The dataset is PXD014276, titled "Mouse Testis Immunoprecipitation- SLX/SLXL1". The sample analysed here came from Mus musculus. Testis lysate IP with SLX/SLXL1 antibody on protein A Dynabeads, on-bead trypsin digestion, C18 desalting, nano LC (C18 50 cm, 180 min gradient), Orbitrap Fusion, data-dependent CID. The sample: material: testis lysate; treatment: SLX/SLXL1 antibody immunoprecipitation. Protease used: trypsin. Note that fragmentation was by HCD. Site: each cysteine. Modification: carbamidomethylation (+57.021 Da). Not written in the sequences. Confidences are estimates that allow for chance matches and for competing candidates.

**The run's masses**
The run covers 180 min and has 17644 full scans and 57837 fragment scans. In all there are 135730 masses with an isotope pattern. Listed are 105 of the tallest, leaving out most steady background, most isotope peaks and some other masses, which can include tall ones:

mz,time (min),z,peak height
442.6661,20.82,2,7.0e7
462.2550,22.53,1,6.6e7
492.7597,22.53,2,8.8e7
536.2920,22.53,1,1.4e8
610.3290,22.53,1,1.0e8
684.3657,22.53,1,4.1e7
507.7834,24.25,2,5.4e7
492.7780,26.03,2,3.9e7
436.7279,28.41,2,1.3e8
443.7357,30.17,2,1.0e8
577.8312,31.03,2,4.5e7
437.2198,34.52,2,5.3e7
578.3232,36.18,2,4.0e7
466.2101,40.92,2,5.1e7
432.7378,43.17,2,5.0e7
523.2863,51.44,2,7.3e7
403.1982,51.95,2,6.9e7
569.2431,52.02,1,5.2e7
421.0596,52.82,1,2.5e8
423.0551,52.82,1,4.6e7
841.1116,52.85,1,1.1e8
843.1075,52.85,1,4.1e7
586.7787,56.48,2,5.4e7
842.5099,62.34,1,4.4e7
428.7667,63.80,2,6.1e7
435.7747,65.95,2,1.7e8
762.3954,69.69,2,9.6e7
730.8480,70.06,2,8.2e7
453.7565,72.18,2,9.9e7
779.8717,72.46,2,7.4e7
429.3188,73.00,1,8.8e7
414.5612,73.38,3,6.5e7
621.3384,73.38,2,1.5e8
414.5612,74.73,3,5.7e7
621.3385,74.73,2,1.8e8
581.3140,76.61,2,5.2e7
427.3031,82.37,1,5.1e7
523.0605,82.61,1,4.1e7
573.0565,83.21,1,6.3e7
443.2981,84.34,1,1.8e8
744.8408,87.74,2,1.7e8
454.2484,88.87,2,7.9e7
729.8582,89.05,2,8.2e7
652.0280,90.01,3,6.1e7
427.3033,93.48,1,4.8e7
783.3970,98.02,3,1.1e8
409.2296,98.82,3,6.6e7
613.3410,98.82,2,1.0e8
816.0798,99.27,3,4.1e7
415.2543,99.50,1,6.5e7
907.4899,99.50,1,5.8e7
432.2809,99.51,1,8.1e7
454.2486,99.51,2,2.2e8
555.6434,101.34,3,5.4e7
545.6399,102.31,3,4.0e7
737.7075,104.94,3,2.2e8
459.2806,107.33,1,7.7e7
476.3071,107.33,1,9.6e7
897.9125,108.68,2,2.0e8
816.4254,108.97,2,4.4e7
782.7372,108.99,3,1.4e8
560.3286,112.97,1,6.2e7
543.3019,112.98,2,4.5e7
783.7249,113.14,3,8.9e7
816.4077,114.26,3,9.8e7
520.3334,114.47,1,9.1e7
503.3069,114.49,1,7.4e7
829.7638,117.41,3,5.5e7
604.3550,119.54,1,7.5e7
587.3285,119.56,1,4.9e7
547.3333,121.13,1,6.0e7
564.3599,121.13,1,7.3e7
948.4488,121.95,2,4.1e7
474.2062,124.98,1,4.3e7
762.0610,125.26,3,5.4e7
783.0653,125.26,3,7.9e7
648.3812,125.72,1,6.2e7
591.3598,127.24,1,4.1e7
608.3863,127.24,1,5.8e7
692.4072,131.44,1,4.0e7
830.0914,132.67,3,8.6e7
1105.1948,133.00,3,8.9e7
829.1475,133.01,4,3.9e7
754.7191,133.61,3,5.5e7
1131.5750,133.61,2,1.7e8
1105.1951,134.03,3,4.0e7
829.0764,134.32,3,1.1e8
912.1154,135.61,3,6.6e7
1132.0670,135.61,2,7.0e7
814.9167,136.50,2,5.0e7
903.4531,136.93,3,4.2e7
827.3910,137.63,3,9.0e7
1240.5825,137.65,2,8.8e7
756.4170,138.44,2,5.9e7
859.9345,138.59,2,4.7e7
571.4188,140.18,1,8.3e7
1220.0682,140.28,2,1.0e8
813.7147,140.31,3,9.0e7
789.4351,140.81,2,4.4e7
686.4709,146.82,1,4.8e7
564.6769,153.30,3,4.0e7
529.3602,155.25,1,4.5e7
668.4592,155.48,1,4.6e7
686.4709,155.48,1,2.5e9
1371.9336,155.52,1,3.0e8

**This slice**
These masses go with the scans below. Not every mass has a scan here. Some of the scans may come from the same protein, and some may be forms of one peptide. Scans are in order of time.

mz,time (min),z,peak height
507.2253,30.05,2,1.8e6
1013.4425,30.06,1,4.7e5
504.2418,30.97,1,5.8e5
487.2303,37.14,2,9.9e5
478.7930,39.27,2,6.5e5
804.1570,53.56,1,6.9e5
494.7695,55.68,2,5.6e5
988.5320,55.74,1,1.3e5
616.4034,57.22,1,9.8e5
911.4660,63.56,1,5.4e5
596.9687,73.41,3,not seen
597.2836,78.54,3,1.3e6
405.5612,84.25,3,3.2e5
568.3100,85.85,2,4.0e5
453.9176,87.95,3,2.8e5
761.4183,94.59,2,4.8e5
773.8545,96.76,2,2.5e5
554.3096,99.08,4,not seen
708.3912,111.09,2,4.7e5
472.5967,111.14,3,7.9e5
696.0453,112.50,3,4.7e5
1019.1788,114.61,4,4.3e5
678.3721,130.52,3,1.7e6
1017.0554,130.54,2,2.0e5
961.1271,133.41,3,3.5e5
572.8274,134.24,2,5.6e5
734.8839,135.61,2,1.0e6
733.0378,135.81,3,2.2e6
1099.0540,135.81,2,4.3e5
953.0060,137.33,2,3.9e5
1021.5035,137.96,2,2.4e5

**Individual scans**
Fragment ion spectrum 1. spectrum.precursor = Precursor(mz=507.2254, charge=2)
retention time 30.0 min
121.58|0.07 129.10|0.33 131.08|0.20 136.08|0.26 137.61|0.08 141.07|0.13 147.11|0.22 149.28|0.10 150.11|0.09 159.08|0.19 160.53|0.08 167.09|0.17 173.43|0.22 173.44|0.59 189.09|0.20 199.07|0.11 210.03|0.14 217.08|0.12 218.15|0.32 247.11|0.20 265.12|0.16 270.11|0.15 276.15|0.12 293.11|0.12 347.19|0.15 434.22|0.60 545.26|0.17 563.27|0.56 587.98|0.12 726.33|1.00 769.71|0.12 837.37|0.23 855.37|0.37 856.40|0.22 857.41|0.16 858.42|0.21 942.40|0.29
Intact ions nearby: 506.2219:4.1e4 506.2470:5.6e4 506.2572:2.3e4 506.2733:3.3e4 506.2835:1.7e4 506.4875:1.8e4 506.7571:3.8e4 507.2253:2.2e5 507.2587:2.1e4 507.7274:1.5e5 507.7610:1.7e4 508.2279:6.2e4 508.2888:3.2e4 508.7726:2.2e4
Marked peaks: 147.11 -> y1 | 218.15 -> y2 | 347.19 -> y3 | 434.22 -> y4 | 563.27 -> y5 | 726.33 -> y6 | 855.37 -> y7 | 942.40 -> y8 | 159.08 -> b2 | 129.10 -> y1-H2O | 545.26 -> y5-H2O | 837.37 -> y7-H2O | 141.07 -> b2-H2O | 270.11 -> b3-H2O | 131.08 -> a2 | 189.09 -> internal SE-CO | 199.07 -> internal SE-H2O | 217.08 -> internal SE | 265.12 -> internal EY-CO | 293.11 -> internal EY | 136.08 -> immonium Y
Best hit: ASEYESEAK
Est. probability: 99%
Source protein: HAUS augmin-like complex subunit 1 (Haus1, Q8BHX1)

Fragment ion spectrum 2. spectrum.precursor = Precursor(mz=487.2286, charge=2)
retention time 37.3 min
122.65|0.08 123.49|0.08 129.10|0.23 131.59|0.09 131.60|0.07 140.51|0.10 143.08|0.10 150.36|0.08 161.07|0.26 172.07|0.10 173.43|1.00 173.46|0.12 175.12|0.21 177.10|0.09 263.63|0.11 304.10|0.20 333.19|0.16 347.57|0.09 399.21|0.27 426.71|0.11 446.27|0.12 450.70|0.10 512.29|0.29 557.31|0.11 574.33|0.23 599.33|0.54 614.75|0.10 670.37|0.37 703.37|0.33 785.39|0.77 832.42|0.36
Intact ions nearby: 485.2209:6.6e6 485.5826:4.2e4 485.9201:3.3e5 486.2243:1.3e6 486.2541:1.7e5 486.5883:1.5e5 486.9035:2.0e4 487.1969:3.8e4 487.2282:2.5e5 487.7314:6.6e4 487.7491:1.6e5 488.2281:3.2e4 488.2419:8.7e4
Marked peaks: 175.12 -> y1 | 399.21 -> y3 | 512.29 -> y4 | 599.33 -> y5 | 670.37 -> y6 | 785.39 -> y7 | 304.10 -> b3 | 161.07 -> a2
Best hit: GMDASLSHR
Est. probability: 99%
Source protein: HAUS augmin-like complex subunit 1 (Haus1, Q8BHX1)
Further peaks fit a co-eluting peptide: AAEEQLSAR (2+, m/z 487.75): 143.08 -> b2 | 333.19 -> y3 | 446.27 -> y4 | 574.33 -> y5 | 703.37 -> y6 | 832.42 -> y7

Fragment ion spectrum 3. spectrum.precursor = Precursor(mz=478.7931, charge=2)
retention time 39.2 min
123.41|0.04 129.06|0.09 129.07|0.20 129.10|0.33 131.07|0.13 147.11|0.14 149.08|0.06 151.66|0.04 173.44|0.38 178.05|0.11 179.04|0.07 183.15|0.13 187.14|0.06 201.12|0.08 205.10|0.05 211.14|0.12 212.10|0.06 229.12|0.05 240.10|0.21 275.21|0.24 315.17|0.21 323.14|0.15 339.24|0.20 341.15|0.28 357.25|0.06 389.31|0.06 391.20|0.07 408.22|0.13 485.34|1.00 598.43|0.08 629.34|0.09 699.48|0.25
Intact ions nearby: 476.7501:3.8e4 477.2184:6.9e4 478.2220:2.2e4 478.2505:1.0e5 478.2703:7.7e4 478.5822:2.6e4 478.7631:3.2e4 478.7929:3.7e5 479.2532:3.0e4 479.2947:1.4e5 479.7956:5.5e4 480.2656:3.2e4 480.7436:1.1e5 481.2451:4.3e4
Marked peaks: 147.11 -> y1 | 275.21 -> y2 | 485.34 -> y4 | 598.43 -> y5 | 699.48 -> y6 | 129.10 -> y1-H2O | 240.10 -> b2-H2O | 341.15 -> b3-H2O | 183.15 -> internal IP-CO | 211.14 -> internal IP | 339.24 -> internal PLK
Best hit: EQTIPLKK
Est. probability: 99%
Source protein: HAUS augmin-like complex subunit 1 (Haus1, Q8BHX1)

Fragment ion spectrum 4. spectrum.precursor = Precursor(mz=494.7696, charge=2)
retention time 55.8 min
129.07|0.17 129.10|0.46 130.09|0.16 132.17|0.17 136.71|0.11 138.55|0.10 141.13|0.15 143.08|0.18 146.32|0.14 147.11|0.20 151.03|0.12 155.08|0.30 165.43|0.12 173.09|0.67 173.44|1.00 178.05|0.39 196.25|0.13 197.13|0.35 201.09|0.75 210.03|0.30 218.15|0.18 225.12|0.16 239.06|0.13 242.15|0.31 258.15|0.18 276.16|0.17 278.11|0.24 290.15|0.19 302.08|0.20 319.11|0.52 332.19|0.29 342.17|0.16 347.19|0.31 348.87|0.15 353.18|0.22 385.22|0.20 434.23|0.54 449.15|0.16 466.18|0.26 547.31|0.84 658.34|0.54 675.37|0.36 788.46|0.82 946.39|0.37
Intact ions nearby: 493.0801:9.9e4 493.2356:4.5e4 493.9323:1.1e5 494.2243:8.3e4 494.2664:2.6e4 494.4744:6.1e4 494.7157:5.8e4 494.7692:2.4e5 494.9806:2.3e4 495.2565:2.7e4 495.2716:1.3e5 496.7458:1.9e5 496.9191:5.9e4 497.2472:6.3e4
Marked peaks: 147.11 -> y1 | 276.16 -> y2 | 347.19 -> y3 | 434.23 -> y4 | 547.31 -> y5 | 675.37 -> y6 | 788.46 -> y7 | 201.09 -> b2 | 129.10 -> y1-H2O | 130.09 -> y1-NH3 | 258.15 -> y2-H2O | 658.34 -> y6-NH3 | 173.09 -> a2 | 242.15 -> internal LQ
Best hit: AELQLSAEK
Est. probability: 99%
Source protein: HAUS augmin-like complex subunit 1 (Haus1, Q8BHX1)

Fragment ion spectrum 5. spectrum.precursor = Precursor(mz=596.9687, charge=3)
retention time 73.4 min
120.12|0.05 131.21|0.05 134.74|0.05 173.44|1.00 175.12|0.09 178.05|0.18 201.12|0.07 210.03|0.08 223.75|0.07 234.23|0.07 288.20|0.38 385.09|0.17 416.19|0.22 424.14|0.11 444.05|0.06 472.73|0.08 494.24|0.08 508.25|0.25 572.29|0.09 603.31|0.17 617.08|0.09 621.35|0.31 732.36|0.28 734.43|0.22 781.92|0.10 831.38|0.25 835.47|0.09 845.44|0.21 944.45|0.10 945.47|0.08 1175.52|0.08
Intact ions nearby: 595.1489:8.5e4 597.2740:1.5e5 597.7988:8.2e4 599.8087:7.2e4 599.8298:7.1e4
Marked peaks: 175.12 -> y1 | 288.20 -> y2 | 603.31 -> y5 | 732.36 -> y6 | 845.44 -> y7 | 494.24 -> b4 | 831.38 -> b7 | 416.19 -> b7(2+) | 944.45 -> b8 | 472.73 -> b8(2+) | 201.12 -> a2
Best hit: DLQHHEAIIEEADIR
Est. probability: 99%
Source protein: Cilia- and flagella-associated protein 263 (Cfap263, Q8C5T8)

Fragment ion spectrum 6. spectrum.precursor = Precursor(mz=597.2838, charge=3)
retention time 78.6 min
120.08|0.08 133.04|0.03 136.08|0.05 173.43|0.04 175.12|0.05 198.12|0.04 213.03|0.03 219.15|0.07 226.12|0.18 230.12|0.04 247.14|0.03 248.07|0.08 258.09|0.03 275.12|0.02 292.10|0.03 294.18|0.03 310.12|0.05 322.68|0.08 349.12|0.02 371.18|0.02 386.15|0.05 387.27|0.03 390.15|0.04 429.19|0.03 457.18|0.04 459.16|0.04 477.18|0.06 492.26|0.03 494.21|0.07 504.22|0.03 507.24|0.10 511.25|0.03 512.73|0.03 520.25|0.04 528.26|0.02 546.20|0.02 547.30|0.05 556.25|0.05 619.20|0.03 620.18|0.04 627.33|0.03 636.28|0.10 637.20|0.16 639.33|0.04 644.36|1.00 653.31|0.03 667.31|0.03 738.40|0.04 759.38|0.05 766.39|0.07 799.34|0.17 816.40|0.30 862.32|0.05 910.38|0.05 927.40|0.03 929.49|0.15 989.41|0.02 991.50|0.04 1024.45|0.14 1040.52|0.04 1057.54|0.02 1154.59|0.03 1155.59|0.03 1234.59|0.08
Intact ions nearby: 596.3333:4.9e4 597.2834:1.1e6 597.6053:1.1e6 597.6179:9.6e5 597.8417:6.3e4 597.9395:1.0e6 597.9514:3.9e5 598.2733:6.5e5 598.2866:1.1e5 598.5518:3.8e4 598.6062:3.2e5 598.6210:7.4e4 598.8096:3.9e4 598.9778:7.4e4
Marked peaks: 175.12 -> y1 | 507.24 -> y4 | 636.28 -> y5 | 799.34 -> y6 | 927.40 -> y7 | 1024.45 -> y8 | 512.73 -> y8(2+) | 1234.59 -> y10 | 247.14 -> b2 | 556.25 -> b5 | 653.31 -> b6 | 766.39 -> b7 | 991.50 -> b9 | 910.38 -> y7-NH3 | 504.22 -> y8-NH3(2+) | 219.15 -> a2 | 528.26 -> a5 | 738.40 -> a7 | 310.12 -> internal GDH | 457.18 -> internal FGDH | 120.08 -> immonium F | 136.08 -> immonium Y
Best hit: VFGDHPIPQYEMNSR
Est. probability: 99%
Source protein: HAUS augmin-like complex subunit 1 (Haus1, Q8BHX1)

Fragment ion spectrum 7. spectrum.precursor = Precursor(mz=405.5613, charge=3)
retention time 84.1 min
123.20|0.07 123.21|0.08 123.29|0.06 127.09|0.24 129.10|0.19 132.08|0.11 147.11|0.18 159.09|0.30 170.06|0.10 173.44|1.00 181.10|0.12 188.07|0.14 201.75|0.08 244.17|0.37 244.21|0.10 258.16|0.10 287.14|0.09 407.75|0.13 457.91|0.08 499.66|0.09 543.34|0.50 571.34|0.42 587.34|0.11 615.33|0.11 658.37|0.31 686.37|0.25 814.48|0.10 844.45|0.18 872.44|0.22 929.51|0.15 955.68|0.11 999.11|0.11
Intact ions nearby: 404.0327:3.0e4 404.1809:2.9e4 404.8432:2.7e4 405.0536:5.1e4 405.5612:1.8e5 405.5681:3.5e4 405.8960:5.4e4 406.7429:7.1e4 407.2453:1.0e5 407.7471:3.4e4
Marked peaks: 147.11 -> y1 | 244.17 -> y2 | 814.48 -> y7 | 407.75 -> y7(2+) | 929.51 -> y8 | 129.10 -> y1-H2O | 258.16 -> a2 | 159.09 -> immonium W
Best hit: VWDVRPFAPK
Est. probability: 80%
Alternative assignments: something unlisted (prob. 20%)
Source protein: U5 small nuclear ribonucleoprotein 40 kDa protein (Snrnp40, Q6PE01), if the peptide is right

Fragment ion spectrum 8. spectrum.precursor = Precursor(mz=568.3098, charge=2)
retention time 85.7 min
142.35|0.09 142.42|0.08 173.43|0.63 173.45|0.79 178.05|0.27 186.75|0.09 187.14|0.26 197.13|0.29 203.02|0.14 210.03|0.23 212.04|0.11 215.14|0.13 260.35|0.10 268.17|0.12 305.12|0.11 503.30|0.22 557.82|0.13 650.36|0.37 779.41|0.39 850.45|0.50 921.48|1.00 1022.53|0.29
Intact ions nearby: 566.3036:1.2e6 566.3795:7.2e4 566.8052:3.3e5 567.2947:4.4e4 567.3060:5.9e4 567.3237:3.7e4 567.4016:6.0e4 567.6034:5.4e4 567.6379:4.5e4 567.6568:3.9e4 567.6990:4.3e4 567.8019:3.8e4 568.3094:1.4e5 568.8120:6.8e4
Marked peaks: 503.30 -> y4 | 650.36 -> y5 | 779.41 -> y6 | 850.45 -> y7 | 921.48 -> y8 | 1022.53 -> y9 | 215.14 -> b2 | 197.13 -> b2-H2O | 268.17 -> b3-H2O | 187.14 -> a2
Best hit: ITAAEFSQLR
Est. probability: 99%
Source protein: Cilia- and flagella-associated protein 263 (Cfap263, Q8C5T8)

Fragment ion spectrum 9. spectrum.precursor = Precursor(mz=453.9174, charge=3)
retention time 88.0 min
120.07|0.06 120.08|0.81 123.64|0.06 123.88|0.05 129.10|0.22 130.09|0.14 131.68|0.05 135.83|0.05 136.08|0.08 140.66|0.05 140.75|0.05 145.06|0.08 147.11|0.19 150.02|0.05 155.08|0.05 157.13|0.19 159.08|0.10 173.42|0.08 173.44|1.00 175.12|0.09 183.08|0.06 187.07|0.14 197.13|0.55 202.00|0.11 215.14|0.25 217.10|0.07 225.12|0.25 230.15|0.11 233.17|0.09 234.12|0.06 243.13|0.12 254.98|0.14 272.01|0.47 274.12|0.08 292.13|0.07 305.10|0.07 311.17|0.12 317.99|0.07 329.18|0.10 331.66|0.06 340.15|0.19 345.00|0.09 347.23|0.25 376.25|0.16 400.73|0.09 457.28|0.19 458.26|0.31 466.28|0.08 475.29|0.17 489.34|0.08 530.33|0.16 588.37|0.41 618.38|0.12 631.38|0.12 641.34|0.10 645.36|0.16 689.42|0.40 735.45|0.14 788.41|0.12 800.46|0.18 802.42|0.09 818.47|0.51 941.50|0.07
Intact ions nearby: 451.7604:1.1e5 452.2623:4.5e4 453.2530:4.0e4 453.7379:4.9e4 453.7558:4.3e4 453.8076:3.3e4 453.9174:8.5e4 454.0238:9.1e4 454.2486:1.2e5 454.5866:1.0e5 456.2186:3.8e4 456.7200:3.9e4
Marked peaks: 147.11 -> y1 | 376.25 -> y3 | 489.34 -> y4 | 618.38 -> y5 | 689.42 -> y6 | 818.47 -> y7 | 466.28 -> y8(2+) | 243.13 -> b2 | 129.10 -> y1-H2O | 130.09 -> y1-NH3 | 800.46 -> y7-H2O | 400.73 -> y7-H2O(2+) | 225.12 -> b2-H2O | 340.15 -> b3-H2O | 215.14 -> a2
Best hit: ELDAIEAELTKK
Est. probability: 99%
Source protein: HAUS augmin-like complex subunit 1 (Haus1, Q8BHX1)

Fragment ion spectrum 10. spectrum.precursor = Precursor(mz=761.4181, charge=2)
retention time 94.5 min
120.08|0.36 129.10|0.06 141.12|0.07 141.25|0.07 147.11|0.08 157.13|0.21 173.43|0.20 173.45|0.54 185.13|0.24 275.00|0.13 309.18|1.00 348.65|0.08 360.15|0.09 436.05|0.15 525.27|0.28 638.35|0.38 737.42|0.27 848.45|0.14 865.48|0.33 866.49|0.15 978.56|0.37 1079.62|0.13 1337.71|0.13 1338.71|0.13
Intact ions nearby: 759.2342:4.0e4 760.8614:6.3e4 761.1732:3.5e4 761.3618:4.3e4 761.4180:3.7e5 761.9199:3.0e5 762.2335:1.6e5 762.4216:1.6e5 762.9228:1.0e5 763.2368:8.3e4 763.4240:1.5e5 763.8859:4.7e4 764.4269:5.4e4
Marked peaks: 147.11 -> y1 | 525.27 -> y4 | 638.35 -> y5 | 737.42 -> y6 | 865.48 -> y7 | 978.56 -> y8 | 1079.62 -> y9 | 1337.71 -> y12 | 185.13 -> b2 | 129.10 -> y1-H2O | 848.45 -> y7-NH3 | 157.13 -> a2 | 360.15 -> internal SGNT | 1338.71 -> y12 iso1
Best hit: LASGNTLQVLNTYK
Est. probability: 99%
Source protein: Cilia- and flagella-associated protein 263 (Cfap263, Q8C5T8)

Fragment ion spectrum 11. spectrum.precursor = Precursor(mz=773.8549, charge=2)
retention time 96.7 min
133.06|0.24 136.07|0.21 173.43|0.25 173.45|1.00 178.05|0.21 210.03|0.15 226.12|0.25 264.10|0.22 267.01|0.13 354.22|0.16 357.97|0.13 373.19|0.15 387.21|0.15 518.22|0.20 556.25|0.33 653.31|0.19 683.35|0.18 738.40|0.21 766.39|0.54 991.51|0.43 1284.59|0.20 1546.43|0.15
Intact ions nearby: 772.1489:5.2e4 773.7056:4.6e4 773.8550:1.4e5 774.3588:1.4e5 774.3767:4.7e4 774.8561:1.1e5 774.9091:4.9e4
Compared with scan 6, this peptide measures about 243.13 Da lighter. Shared peaks include that scan's b5, b6, b7 and b9. Shifted by that mass: scan 6's y4 to 264.10 (y2 here).
Marked peaks: 133.06 -> y1 | 264.10 -> y2 | 556.25 -> b5 | 653.31 -> b6 | 766.39 -> b7 | 991.51 -> b9 | 738.40 -> a7 | 518.22 -> internal PQYE | 136.07 -> immonium Y
Best hit: VFGDHPIPQYEMN
Est. probability: 99%
Source protein: HAUS augmin-like complex subunit 1 (Haus1, Q8BHX1)

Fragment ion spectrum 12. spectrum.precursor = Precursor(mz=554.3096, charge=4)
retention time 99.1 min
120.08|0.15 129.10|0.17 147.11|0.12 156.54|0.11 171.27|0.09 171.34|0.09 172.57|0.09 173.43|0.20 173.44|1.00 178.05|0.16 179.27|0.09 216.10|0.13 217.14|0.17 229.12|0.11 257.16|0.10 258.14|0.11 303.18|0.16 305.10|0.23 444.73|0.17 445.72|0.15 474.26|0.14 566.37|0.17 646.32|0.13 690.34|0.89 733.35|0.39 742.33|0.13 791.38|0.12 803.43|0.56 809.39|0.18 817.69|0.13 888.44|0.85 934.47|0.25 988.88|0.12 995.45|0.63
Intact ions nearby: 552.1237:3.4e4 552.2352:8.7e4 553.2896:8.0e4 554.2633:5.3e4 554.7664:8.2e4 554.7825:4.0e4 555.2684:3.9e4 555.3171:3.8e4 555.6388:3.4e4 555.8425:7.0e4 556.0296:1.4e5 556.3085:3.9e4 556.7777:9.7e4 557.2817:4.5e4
Marked peaks: 147.11 -> y1 | 791.38 -> y7 | 888.44 -> y8 | 444.73 -> y8(2+) | 566.37 -> b5 | 129.10 -> y1-H2O | 120.08 -> immonium F
Best hit: NIKPLLTAFSQLPGSENEKK
Est. probability: 60%
Alternative assignments: something unlisted (prob. 40%)
Source protein: THO complex subunit 1 (Thoc1, Q8R3N6), if the peptide is right

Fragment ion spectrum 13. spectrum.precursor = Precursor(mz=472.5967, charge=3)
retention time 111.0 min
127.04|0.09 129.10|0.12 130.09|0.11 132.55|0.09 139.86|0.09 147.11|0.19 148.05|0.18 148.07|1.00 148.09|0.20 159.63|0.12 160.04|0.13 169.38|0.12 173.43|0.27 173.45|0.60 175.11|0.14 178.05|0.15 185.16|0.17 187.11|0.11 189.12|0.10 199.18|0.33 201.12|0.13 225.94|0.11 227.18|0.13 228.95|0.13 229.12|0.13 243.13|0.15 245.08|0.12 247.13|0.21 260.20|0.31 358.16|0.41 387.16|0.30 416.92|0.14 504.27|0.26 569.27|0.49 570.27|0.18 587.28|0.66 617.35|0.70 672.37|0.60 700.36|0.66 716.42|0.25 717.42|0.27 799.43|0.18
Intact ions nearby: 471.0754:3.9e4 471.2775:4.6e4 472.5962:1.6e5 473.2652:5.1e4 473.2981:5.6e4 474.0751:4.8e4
Marked peaks: 147.11 -> y1 | 260.20 -> y2 | 504.27 -> y4 | 617.35 -> y5 | 716.42 -> y6 | 387.16 -> b3 | 587.28 -> b5 | 700.36 -> b6 | 799.43 -> b7 | 129.10 -> y1-H2O | 130.09 -> y1-NH3 | 569.27 -> b5-H2O | 358.16 -> internal IED
Best hit: DRDISLVIEDLK
Est. probability: 99%
Source protein: HAUS augmin-like complex subunit 1 (Haus1, Q8BHX1)

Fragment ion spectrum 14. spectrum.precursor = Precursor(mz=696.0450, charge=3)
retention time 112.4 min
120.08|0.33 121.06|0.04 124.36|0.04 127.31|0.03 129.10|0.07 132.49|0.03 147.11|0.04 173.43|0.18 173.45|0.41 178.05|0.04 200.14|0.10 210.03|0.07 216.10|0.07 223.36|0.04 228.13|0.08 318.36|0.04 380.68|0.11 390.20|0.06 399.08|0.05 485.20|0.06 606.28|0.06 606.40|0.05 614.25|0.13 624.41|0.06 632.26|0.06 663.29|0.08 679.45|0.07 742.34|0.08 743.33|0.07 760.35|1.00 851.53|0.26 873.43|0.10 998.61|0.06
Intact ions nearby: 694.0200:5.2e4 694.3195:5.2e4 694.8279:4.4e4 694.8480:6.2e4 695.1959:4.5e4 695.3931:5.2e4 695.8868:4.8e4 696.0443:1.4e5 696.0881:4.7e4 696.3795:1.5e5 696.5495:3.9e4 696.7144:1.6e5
Marked peaks: 147.11 -> y1 | 390.20 -> y3 | 606.28 -> y5 | 663.29 -> y6 | 760.35 -> y7 | 380.68 -> y7(2+) | 873.43 -> y8 | 228.13 -> b2 | 679.45 -> b6 | 851.53 -> b8 | 998.61 -> b9 | 129.10 -> y1-H2O | 742.34 -> y7-H2O | 743.33 -> y7-NH3 | 200.14 -> a2 | 216.10 -> internal SQ | 485.20 -> internal PGSEN | 614.25 -> internal PGSENE | 120.08 -> immonium F
Best hit: NIKPLLTAFSQLPGSENEK
Est. probability: 99%
Source protein: THO complex subunit 1 (Thoc1, Q8R3N6)

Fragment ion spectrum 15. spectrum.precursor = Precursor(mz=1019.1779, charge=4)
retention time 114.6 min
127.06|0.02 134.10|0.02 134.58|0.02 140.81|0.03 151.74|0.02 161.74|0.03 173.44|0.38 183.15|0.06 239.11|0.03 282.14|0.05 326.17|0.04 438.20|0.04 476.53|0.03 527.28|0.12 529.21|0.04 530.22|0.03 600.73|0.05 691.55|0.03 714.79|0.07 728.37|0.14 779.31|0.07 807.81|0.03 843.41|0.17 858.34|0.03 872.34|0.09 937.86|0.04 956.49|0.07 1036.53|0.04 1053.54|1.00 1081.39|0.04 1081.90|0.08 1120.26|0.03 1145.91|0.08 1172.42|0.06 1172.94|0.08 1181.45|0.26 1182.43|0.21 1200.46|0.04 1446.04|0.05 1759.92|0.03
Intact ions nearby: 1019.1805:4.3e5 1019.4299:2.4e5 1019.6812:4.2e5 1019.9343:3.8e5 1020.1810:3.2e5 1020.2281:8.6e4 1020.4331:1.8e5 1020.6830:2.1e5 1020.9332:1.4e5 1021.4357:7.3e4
Marked peaks: 728.37 -> y5 | 843.41 -> y6 | 956.49 -> y7 | 1053.54 -> y8 | 527.28 -> y8(2+) | 239.11 -> b2 | 1200.46 -> b10 | 600.73 -> b10(2+) | 714.79 -> b12(2+) | 779.31 -> b13(2+) | 807.81 -> b14(2+) | 872.34 -> b15(2+) | 937.86 -> b16(2+) | 1081.39 -> b19(2+) | 1145.91 -> b20(2+) | 1181.45 -> b21(2+) | 1036.53 -> y8-NH3 | 1182.43 -> b10-H2O | 1172.42 -> b21-H2O(2+) | 1172.94 -> b21-NH3(2+) | 1446.04 -> b26-NH3(2+) | 326.17 -> internal PID | 530.22 -> internal EDRE | 1081.90 -> b19(2+) iso1
Best hit: HTEDREEGMDVEEGEMGDDEAPTTCSIPIDYNLYR
Est. probability: 90%
Source protein: THO complex subunit 1 (Thoc1, Q8R3N6)

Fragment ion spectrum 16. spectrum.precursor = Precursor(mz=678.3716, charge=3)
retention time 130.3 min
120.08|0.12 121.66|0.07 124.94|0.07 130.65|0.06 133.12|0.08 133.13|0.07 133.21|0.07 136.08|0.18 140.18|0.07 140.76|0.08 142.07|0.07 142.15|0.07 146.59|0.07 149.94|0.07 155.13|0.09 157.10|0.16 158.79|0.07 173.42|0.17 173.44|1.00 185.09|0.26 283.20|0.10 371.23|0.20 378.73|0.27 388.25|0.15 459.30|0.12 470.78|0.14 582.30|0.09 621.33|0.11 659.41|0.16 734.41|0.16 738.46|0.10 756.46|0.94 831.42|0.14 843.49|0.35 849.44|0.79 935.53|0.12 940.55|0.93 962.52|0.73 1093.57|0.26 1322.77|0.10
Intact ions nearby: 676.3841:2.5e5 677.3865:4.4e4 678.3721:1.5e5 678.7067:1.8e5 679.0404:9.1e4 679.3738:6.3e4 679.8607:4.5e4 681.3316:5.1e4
Marked peaks: 388.25 -> y3 | 459.30 -> y4 | 659.41 -> y6 | 756.46 -> y7 | 378.73 -> y7(2+) | 843.49 -> y8 | 940.55 -> y9 | 470.78 -> y9(2+) | 371.23 -> b3 | 621.33 -> b5 | 734.41 -> b6 | 849.44 -> b7 | 962.52 -> b8 | 1093.57 -> b9 | 738.46 -> y7-H2O | 831.42 -> b7-H2O | 157.10 -> internal PS-CO | 185.09 -> internal PS | 136.08 -> immonium Y
Best hit: KLESYLDLMPSPSLAQLK
Est. probability: 99%
Source protein: HAUS augmin-like complex subunit 1 (Haus1, Q8BHX1)

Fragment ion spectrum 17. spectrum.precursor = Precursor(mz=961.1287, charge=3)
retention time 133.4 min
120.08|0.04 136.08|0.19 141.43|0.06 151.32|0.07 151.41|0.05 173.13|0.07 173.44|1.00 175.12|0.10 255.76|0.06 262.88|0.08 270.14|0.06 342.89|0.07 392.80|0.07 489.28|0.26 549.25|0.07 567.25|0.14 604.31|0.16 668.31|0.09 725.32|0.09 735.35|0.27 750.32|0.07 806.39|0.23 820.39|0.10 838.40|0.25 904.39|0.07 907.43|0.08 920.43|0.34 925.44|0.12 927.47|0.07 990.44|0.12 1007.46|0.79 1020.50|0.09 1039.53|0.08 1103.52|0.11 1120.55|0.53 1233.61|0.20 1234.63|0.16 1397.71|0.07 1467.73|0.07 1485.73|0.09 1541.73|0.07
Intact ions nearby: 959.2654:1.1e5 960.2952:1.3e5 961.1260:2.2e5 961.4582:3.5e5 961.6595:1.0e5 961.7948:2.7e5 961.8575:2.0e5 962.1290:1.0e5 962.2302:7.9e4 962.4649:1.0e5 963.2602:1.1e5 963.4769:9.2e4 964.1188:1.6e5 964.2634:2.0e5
Marked peaks: 175.12 -> y1 | 489.28 -> y4 | 604.31 -> y5 | 735.35 -> y6 | 806.39 -> y7 | 920.43 -> y8 | 1007.46 -> y9 | 1120.55 -> y10 | 1233.61 -> y11 | 567.25 -> b6 | 668.31 -> b7 | 725.32 -> b8 | 838.40 -> b9 | 925.44 -> b10 | 990.44 -> y9-NH3 | 1103.52 -> y10-NH3 | 549.25 -> b6-H2O | 820.39 -> b9-H2O | 907.43 -> b10-H2O | 1020.50 -> b11-H2O | 136.08 -> immonium Y
Best hit: GHADSVTGLSLSSEGSYLLSNAMDNTVR
Est. probability: 99%
Source protein: U5 small nuclear ribonucleoprotein 40 kDa protein (Snrnp40, Q6PE01)

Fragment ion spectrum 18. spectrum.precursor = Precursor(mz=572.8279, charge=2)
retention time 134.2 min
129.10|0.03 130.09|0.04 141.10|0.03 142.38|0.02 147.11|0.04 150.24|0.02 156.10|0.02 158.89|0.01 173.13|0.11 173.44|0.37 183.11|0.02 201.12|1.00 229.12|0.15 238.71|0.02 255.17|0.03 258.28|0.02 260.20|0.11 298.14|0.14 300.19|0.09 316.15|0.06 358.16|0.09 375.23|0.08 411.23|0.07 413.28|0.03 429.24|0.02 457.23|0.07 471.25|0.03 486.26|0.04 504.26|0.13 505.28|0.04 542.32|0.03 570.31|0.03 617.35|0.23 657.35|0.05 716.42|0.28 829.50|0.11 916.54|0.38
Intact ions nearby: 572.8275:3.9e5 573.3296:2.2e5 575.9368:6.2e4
Relative to scan 13, the neutral mass is about 271.13 Da lighter. Shared peaks include scan 13's y1, y2, y4, y5 and y6. Shifted by that mass: that scan's b5 to 316.15 (b3 here), b6 to 429.24 (b4 here).
Marked peaks: 147.11 -> y1 | 260.20 -> y2 | 375.23 -> y3 | 504.26 -> y4 | 617.35 -> y5 | 716.42 -> y6 | 829.50 -> y7 | 916.54 -> y8 | 229.12 -> b2 | 316.15 -> b3 | 429.24 -> b4 | 129.10 -> y1-H2O | 130.09 -> y1-NH3 | 486.26 -> y4-H2O | 298.14 -> b3-H2O | 411.23 -> b4-H2O | 201.12 -> a2 | 300.19 -> internal SLV | 358.16 -> internal IED | 413.28 -> internal ISLV | 457.23 -> internal VIED | 471.25 -> internal IEDL
Best hit: DISLVIEDLK
Est. probability: 99%
Source protein: HAUS augmin-like complex subunit 1 (Haus1, Q8BHX1)

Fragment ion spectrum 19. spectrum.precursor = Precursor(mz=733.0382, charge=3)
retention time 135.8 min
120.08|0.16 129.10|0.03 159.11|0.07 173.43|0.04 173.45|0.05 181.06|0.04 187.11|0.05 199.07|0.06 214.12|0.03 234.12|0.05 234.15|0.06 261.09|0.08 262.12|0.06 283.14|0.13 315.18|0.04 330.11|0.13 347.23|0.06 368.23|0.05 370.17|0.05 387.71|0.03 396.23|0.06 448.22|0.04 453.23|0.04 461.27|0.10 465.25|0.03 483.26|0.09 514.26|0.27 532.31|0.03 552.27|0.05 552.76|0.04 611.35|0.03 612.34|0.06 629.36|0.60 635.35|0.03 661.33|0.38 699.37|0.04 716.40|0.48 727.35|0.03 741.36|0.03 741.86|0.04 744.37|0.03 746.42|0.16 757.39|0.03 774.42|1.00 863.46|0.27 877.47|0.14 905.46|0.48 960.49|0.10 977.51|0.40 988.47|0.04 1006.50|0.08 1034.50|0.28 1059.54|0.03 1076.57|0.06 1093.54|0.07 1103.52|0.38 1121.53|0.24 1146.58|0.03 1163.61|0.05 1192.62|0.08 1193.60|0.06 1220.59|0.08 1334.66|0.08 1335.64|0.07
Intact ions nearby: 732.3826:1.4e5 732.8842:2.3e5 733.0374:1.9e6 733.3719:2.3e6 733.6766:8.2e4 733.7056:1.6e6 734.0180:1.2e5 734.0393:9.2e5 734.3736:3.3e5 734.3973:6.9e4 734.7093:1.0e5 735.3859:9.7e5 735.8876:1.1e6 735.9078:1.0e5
Marked peaks: 234.15 -> y2 | 347.23 -> y3 | 461.27 -> y4 | 532.31 -> y5 | 629.36 -> y6 | 315.18 -> y6(2+) | 716.40 -> y7 | 863.46 -> y8 | 977.51 -> y9 | 1076.57 -> y10 | 1163.61 -> y11 | 514.26 -> b4 | 661.33 -> b5 | 774.42 -> b6 | 387.71 -> b6(2+) | 905.46 -> b7 | 453.23 -> b7(2+) | 1034.50 -> b8 | 1121.53 -> b9 | 1220.59 -> b10 | 741.36 -> b12(2+) | 129.10 -> y1-H2O | 611.35 -> y6-H2O | 612.34 -> y6-NH3 | 699.37 -> y7-NH3 | 960.49 -> y9-NH3 | 1059.54 -> y10-NH3 | 1146.58 -> y11-NH3 | 757.39 -> b6-NH3 | 1103.52 -> b9-H2O | 552.27 -> b9-H2O(2+) | 746.42 -> a6 | 877.47 -> a7 | 1006.50 -> a8 | 1093.54 -> a9 | 159.11 -> internal SV-CO | 187.11 -> internal SV | 214.12 -> internal VN | 234.12 -> internal NF-CO | 261.09 -> internal ME | 262.12 -> internal NF | 283.14 -> internal PAN | 370.17 -> internal SPAN | 396.23 -> internal PANL | 448.22 -> internal SVNF | 483.26 -> internal PANLS | 120.08 -> immonium F | 741.86 -> b12(2+) iso1
Best hit: RLEDFLMESVNFSPANLSK
Est. probability: 99%
Source protein: HAUS augmin-like complex subunit 1 (Haus1, Q8BHX1)

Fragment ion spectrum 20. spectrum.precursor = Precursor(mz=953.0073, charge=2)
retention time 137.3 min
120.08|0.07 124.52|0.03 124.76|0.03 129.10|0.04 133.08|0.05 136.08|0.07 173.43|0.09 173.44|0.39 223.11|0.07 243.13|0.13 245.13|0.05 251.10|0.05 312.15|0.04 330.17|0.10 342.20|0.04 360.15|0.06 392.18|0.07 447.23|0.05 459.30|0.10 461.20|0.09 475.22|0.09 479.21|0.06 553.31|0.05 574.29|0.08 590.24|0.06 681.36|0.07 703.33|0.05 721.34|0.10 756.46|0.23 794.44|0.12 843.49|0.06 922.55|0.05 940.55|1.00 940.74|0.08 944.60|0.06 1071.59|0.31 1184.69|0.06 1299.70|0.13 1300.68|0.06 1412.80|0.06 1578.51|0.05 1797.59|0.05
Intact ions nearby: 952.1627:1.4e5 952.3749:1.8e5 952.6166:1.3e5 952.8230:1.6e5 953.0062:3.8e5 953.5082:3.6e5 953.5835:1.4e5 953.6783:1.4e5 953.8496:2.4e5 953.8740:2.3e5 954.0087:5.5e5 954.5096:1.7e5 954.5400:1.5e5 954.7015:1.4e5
Relative to scan 16, this peptide measures about 128.09 Da lighter. Recurring here: that scan's y4, y7, y8 and y9. Shifted by that mass: that scan's b3 to 243.13 (b2 here), b7 to 721.34 (b6 here).
Marked peaks: 459.30 -> y4 | 756.46 -> y7 | 843.49 -> y8 | 940.55 -> y9 | 1071.59 -> y10 | 1184.69 -> y11 | 1299.70 -> y12 | 1412.80 -> y13 | 243.13 -> b2 | 330.17 -> b3 | 721.34 -> b6 | 129.10 -> y1-H2O | 922.55 -> y9-H2O | 312.15 -> b3-H2O | 475.22 -> b4-H2O | 703.33 -> b6-H2O | 223.11 -> internal SY-CO | 251.10 -> internal SY | 342.20 -> internal LDL | 392.18 -> internal YLD | 479.21 -> internal SYLD | 136.08 -> immonium Y
Best hit: LESYLDLMPSPSLAQLK
Est. probability: 99%
Source protein: HAUS augmin-like complex subunit 1 (Haus1, Q8BHX1)

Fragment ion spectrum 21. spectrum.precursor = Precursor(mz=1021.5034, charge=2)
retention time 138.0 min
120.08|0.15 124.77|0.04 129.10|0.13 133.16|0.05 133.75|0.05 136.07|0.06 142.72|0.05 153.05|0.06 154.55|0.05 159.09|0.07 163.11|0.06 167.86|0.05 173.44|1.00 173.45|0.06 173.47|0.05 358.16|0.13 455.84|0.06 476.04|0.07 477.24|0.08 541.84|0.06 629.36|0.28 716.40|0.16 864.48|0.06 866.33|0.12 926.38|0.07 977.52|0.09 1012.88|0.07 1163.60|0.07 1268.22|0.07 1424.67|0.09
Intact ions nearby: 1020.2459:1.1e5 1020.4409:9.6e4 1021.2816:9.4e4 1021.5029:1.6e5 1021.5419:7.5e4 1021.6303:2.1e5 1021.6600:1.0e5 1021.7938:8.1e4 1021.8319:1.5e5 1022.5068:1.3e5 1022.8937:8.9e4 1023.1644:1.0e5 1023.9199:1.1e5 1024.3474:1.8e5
Marked peaks: 629.36 -> y6 | 716.40 -> y7 | 977.52 -> y9 | 1163.60 -> y11 | 358.16 -> b3 | 129.10 -> y1-H2O | 120.08 -> immonium F
Best hit: LEDFLMESVNFSPANLSK as its M+1 isotope
Est. probability: 90%
Source protein: HAUS augmin-like complex subunit 1 (Haus1, Q8BHX1)

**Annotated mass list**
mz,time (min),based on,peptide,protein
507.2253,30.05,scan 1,ASEYESEAK,Haus1
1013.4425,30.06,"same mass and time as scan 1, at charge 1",ASEYESEAK,Haus1
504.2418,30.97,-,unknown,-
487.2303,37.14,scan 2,GMDASLSHR,Haus1
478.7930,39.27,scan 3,EQTIPLKK,Haus1
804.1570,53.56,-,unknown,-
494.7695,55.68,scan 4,AELQLSAEK,Haus1
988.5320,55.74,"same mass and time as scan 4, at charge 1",AELQLSAEK,Haus1
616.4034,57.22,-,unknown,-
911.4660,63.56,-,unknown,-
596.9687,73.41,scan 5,DLQHHEAIIEEADIR,Cfap263
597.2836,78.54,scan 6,VFGDHPIPQYEMNSR,Haus1
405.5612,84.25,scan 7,VWDVRPFAPK (uncertain),"Snrnp40, if the peptide is right"
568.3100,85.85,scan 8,ITAAEFSQLR,Cfap263
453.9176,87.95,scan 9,ELDAIEAELTKK,Haus1
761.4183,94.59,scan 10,LASGNTLQVLNTYK,Cfap263
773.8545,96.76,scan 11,VFGDHPIPQYEMN,Haus1
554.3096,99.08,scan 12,NIKPLLTAFSQLPGSENEKK (uncertain),"Thoc1, if the peptide is right"
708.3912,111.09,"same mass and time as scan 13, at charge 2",DRDISLVIEDLK,Haus1
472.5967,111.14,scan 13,DRDISLVIEDLK,Haus1
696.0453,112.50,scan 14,NIKPLLTAFSQLPGSENEK,Thoc1
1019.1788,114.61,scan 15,HTEDREEGMDVEEGEMGDDEAPTTCSIPIDYNLYR,Thoc1
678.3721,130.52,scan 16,KLESYLDLMPSPSLAQLK,Haus1
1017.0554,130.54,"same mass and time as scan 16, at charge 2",KLESYLDLMPSPSLAQLK,Haus1
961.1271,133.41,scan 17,GHADSVTGLSLSSEGSYLLSNAMDNTVR,Snrnp40
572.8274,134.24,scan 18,DISLVIEDLK,Haus1
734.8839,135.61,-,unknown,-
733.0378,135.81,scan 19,RLEDFLMESVNFSPANLSK,Haus1
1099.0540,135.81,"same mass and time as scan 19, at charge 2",RLEDFLMESVNFSPANLSK,Haus1
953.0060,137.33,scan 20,LESYLDLMPSPSLAQLK,Haus1
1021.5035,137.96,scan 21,LEDFLMESVNFSPANLSK as its M+1 isotope,Haus1

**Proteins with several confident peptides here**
- Scans 1, 2, 3, 4, 6, 9, 11, 13, 16, 18, 19, 20 and 21: 13 peptides of HAUS augmin-like complex subunit 1 (Haus1, Q8BHX1). These scans cover residues 18-32, 48-59, 62-89, 164-172, 207-215, 229-254 and 261-272 of its 278 residues.
- Scans 5, 8 and 10: 3 peptides of Cilia- and flagella-associated protein 263 (Cfap263, Q8C5T8). These scans cover residues 69-78, 125-139 and 248-261 of its 377 residues.
- Scans 14 and 15: 2 peptides of THO complex subunit 1 (Thoc1, Q8R3N6). These scans cover residues 29-47 and 202-236 of its 657 residues. Scan 12 may belong here too.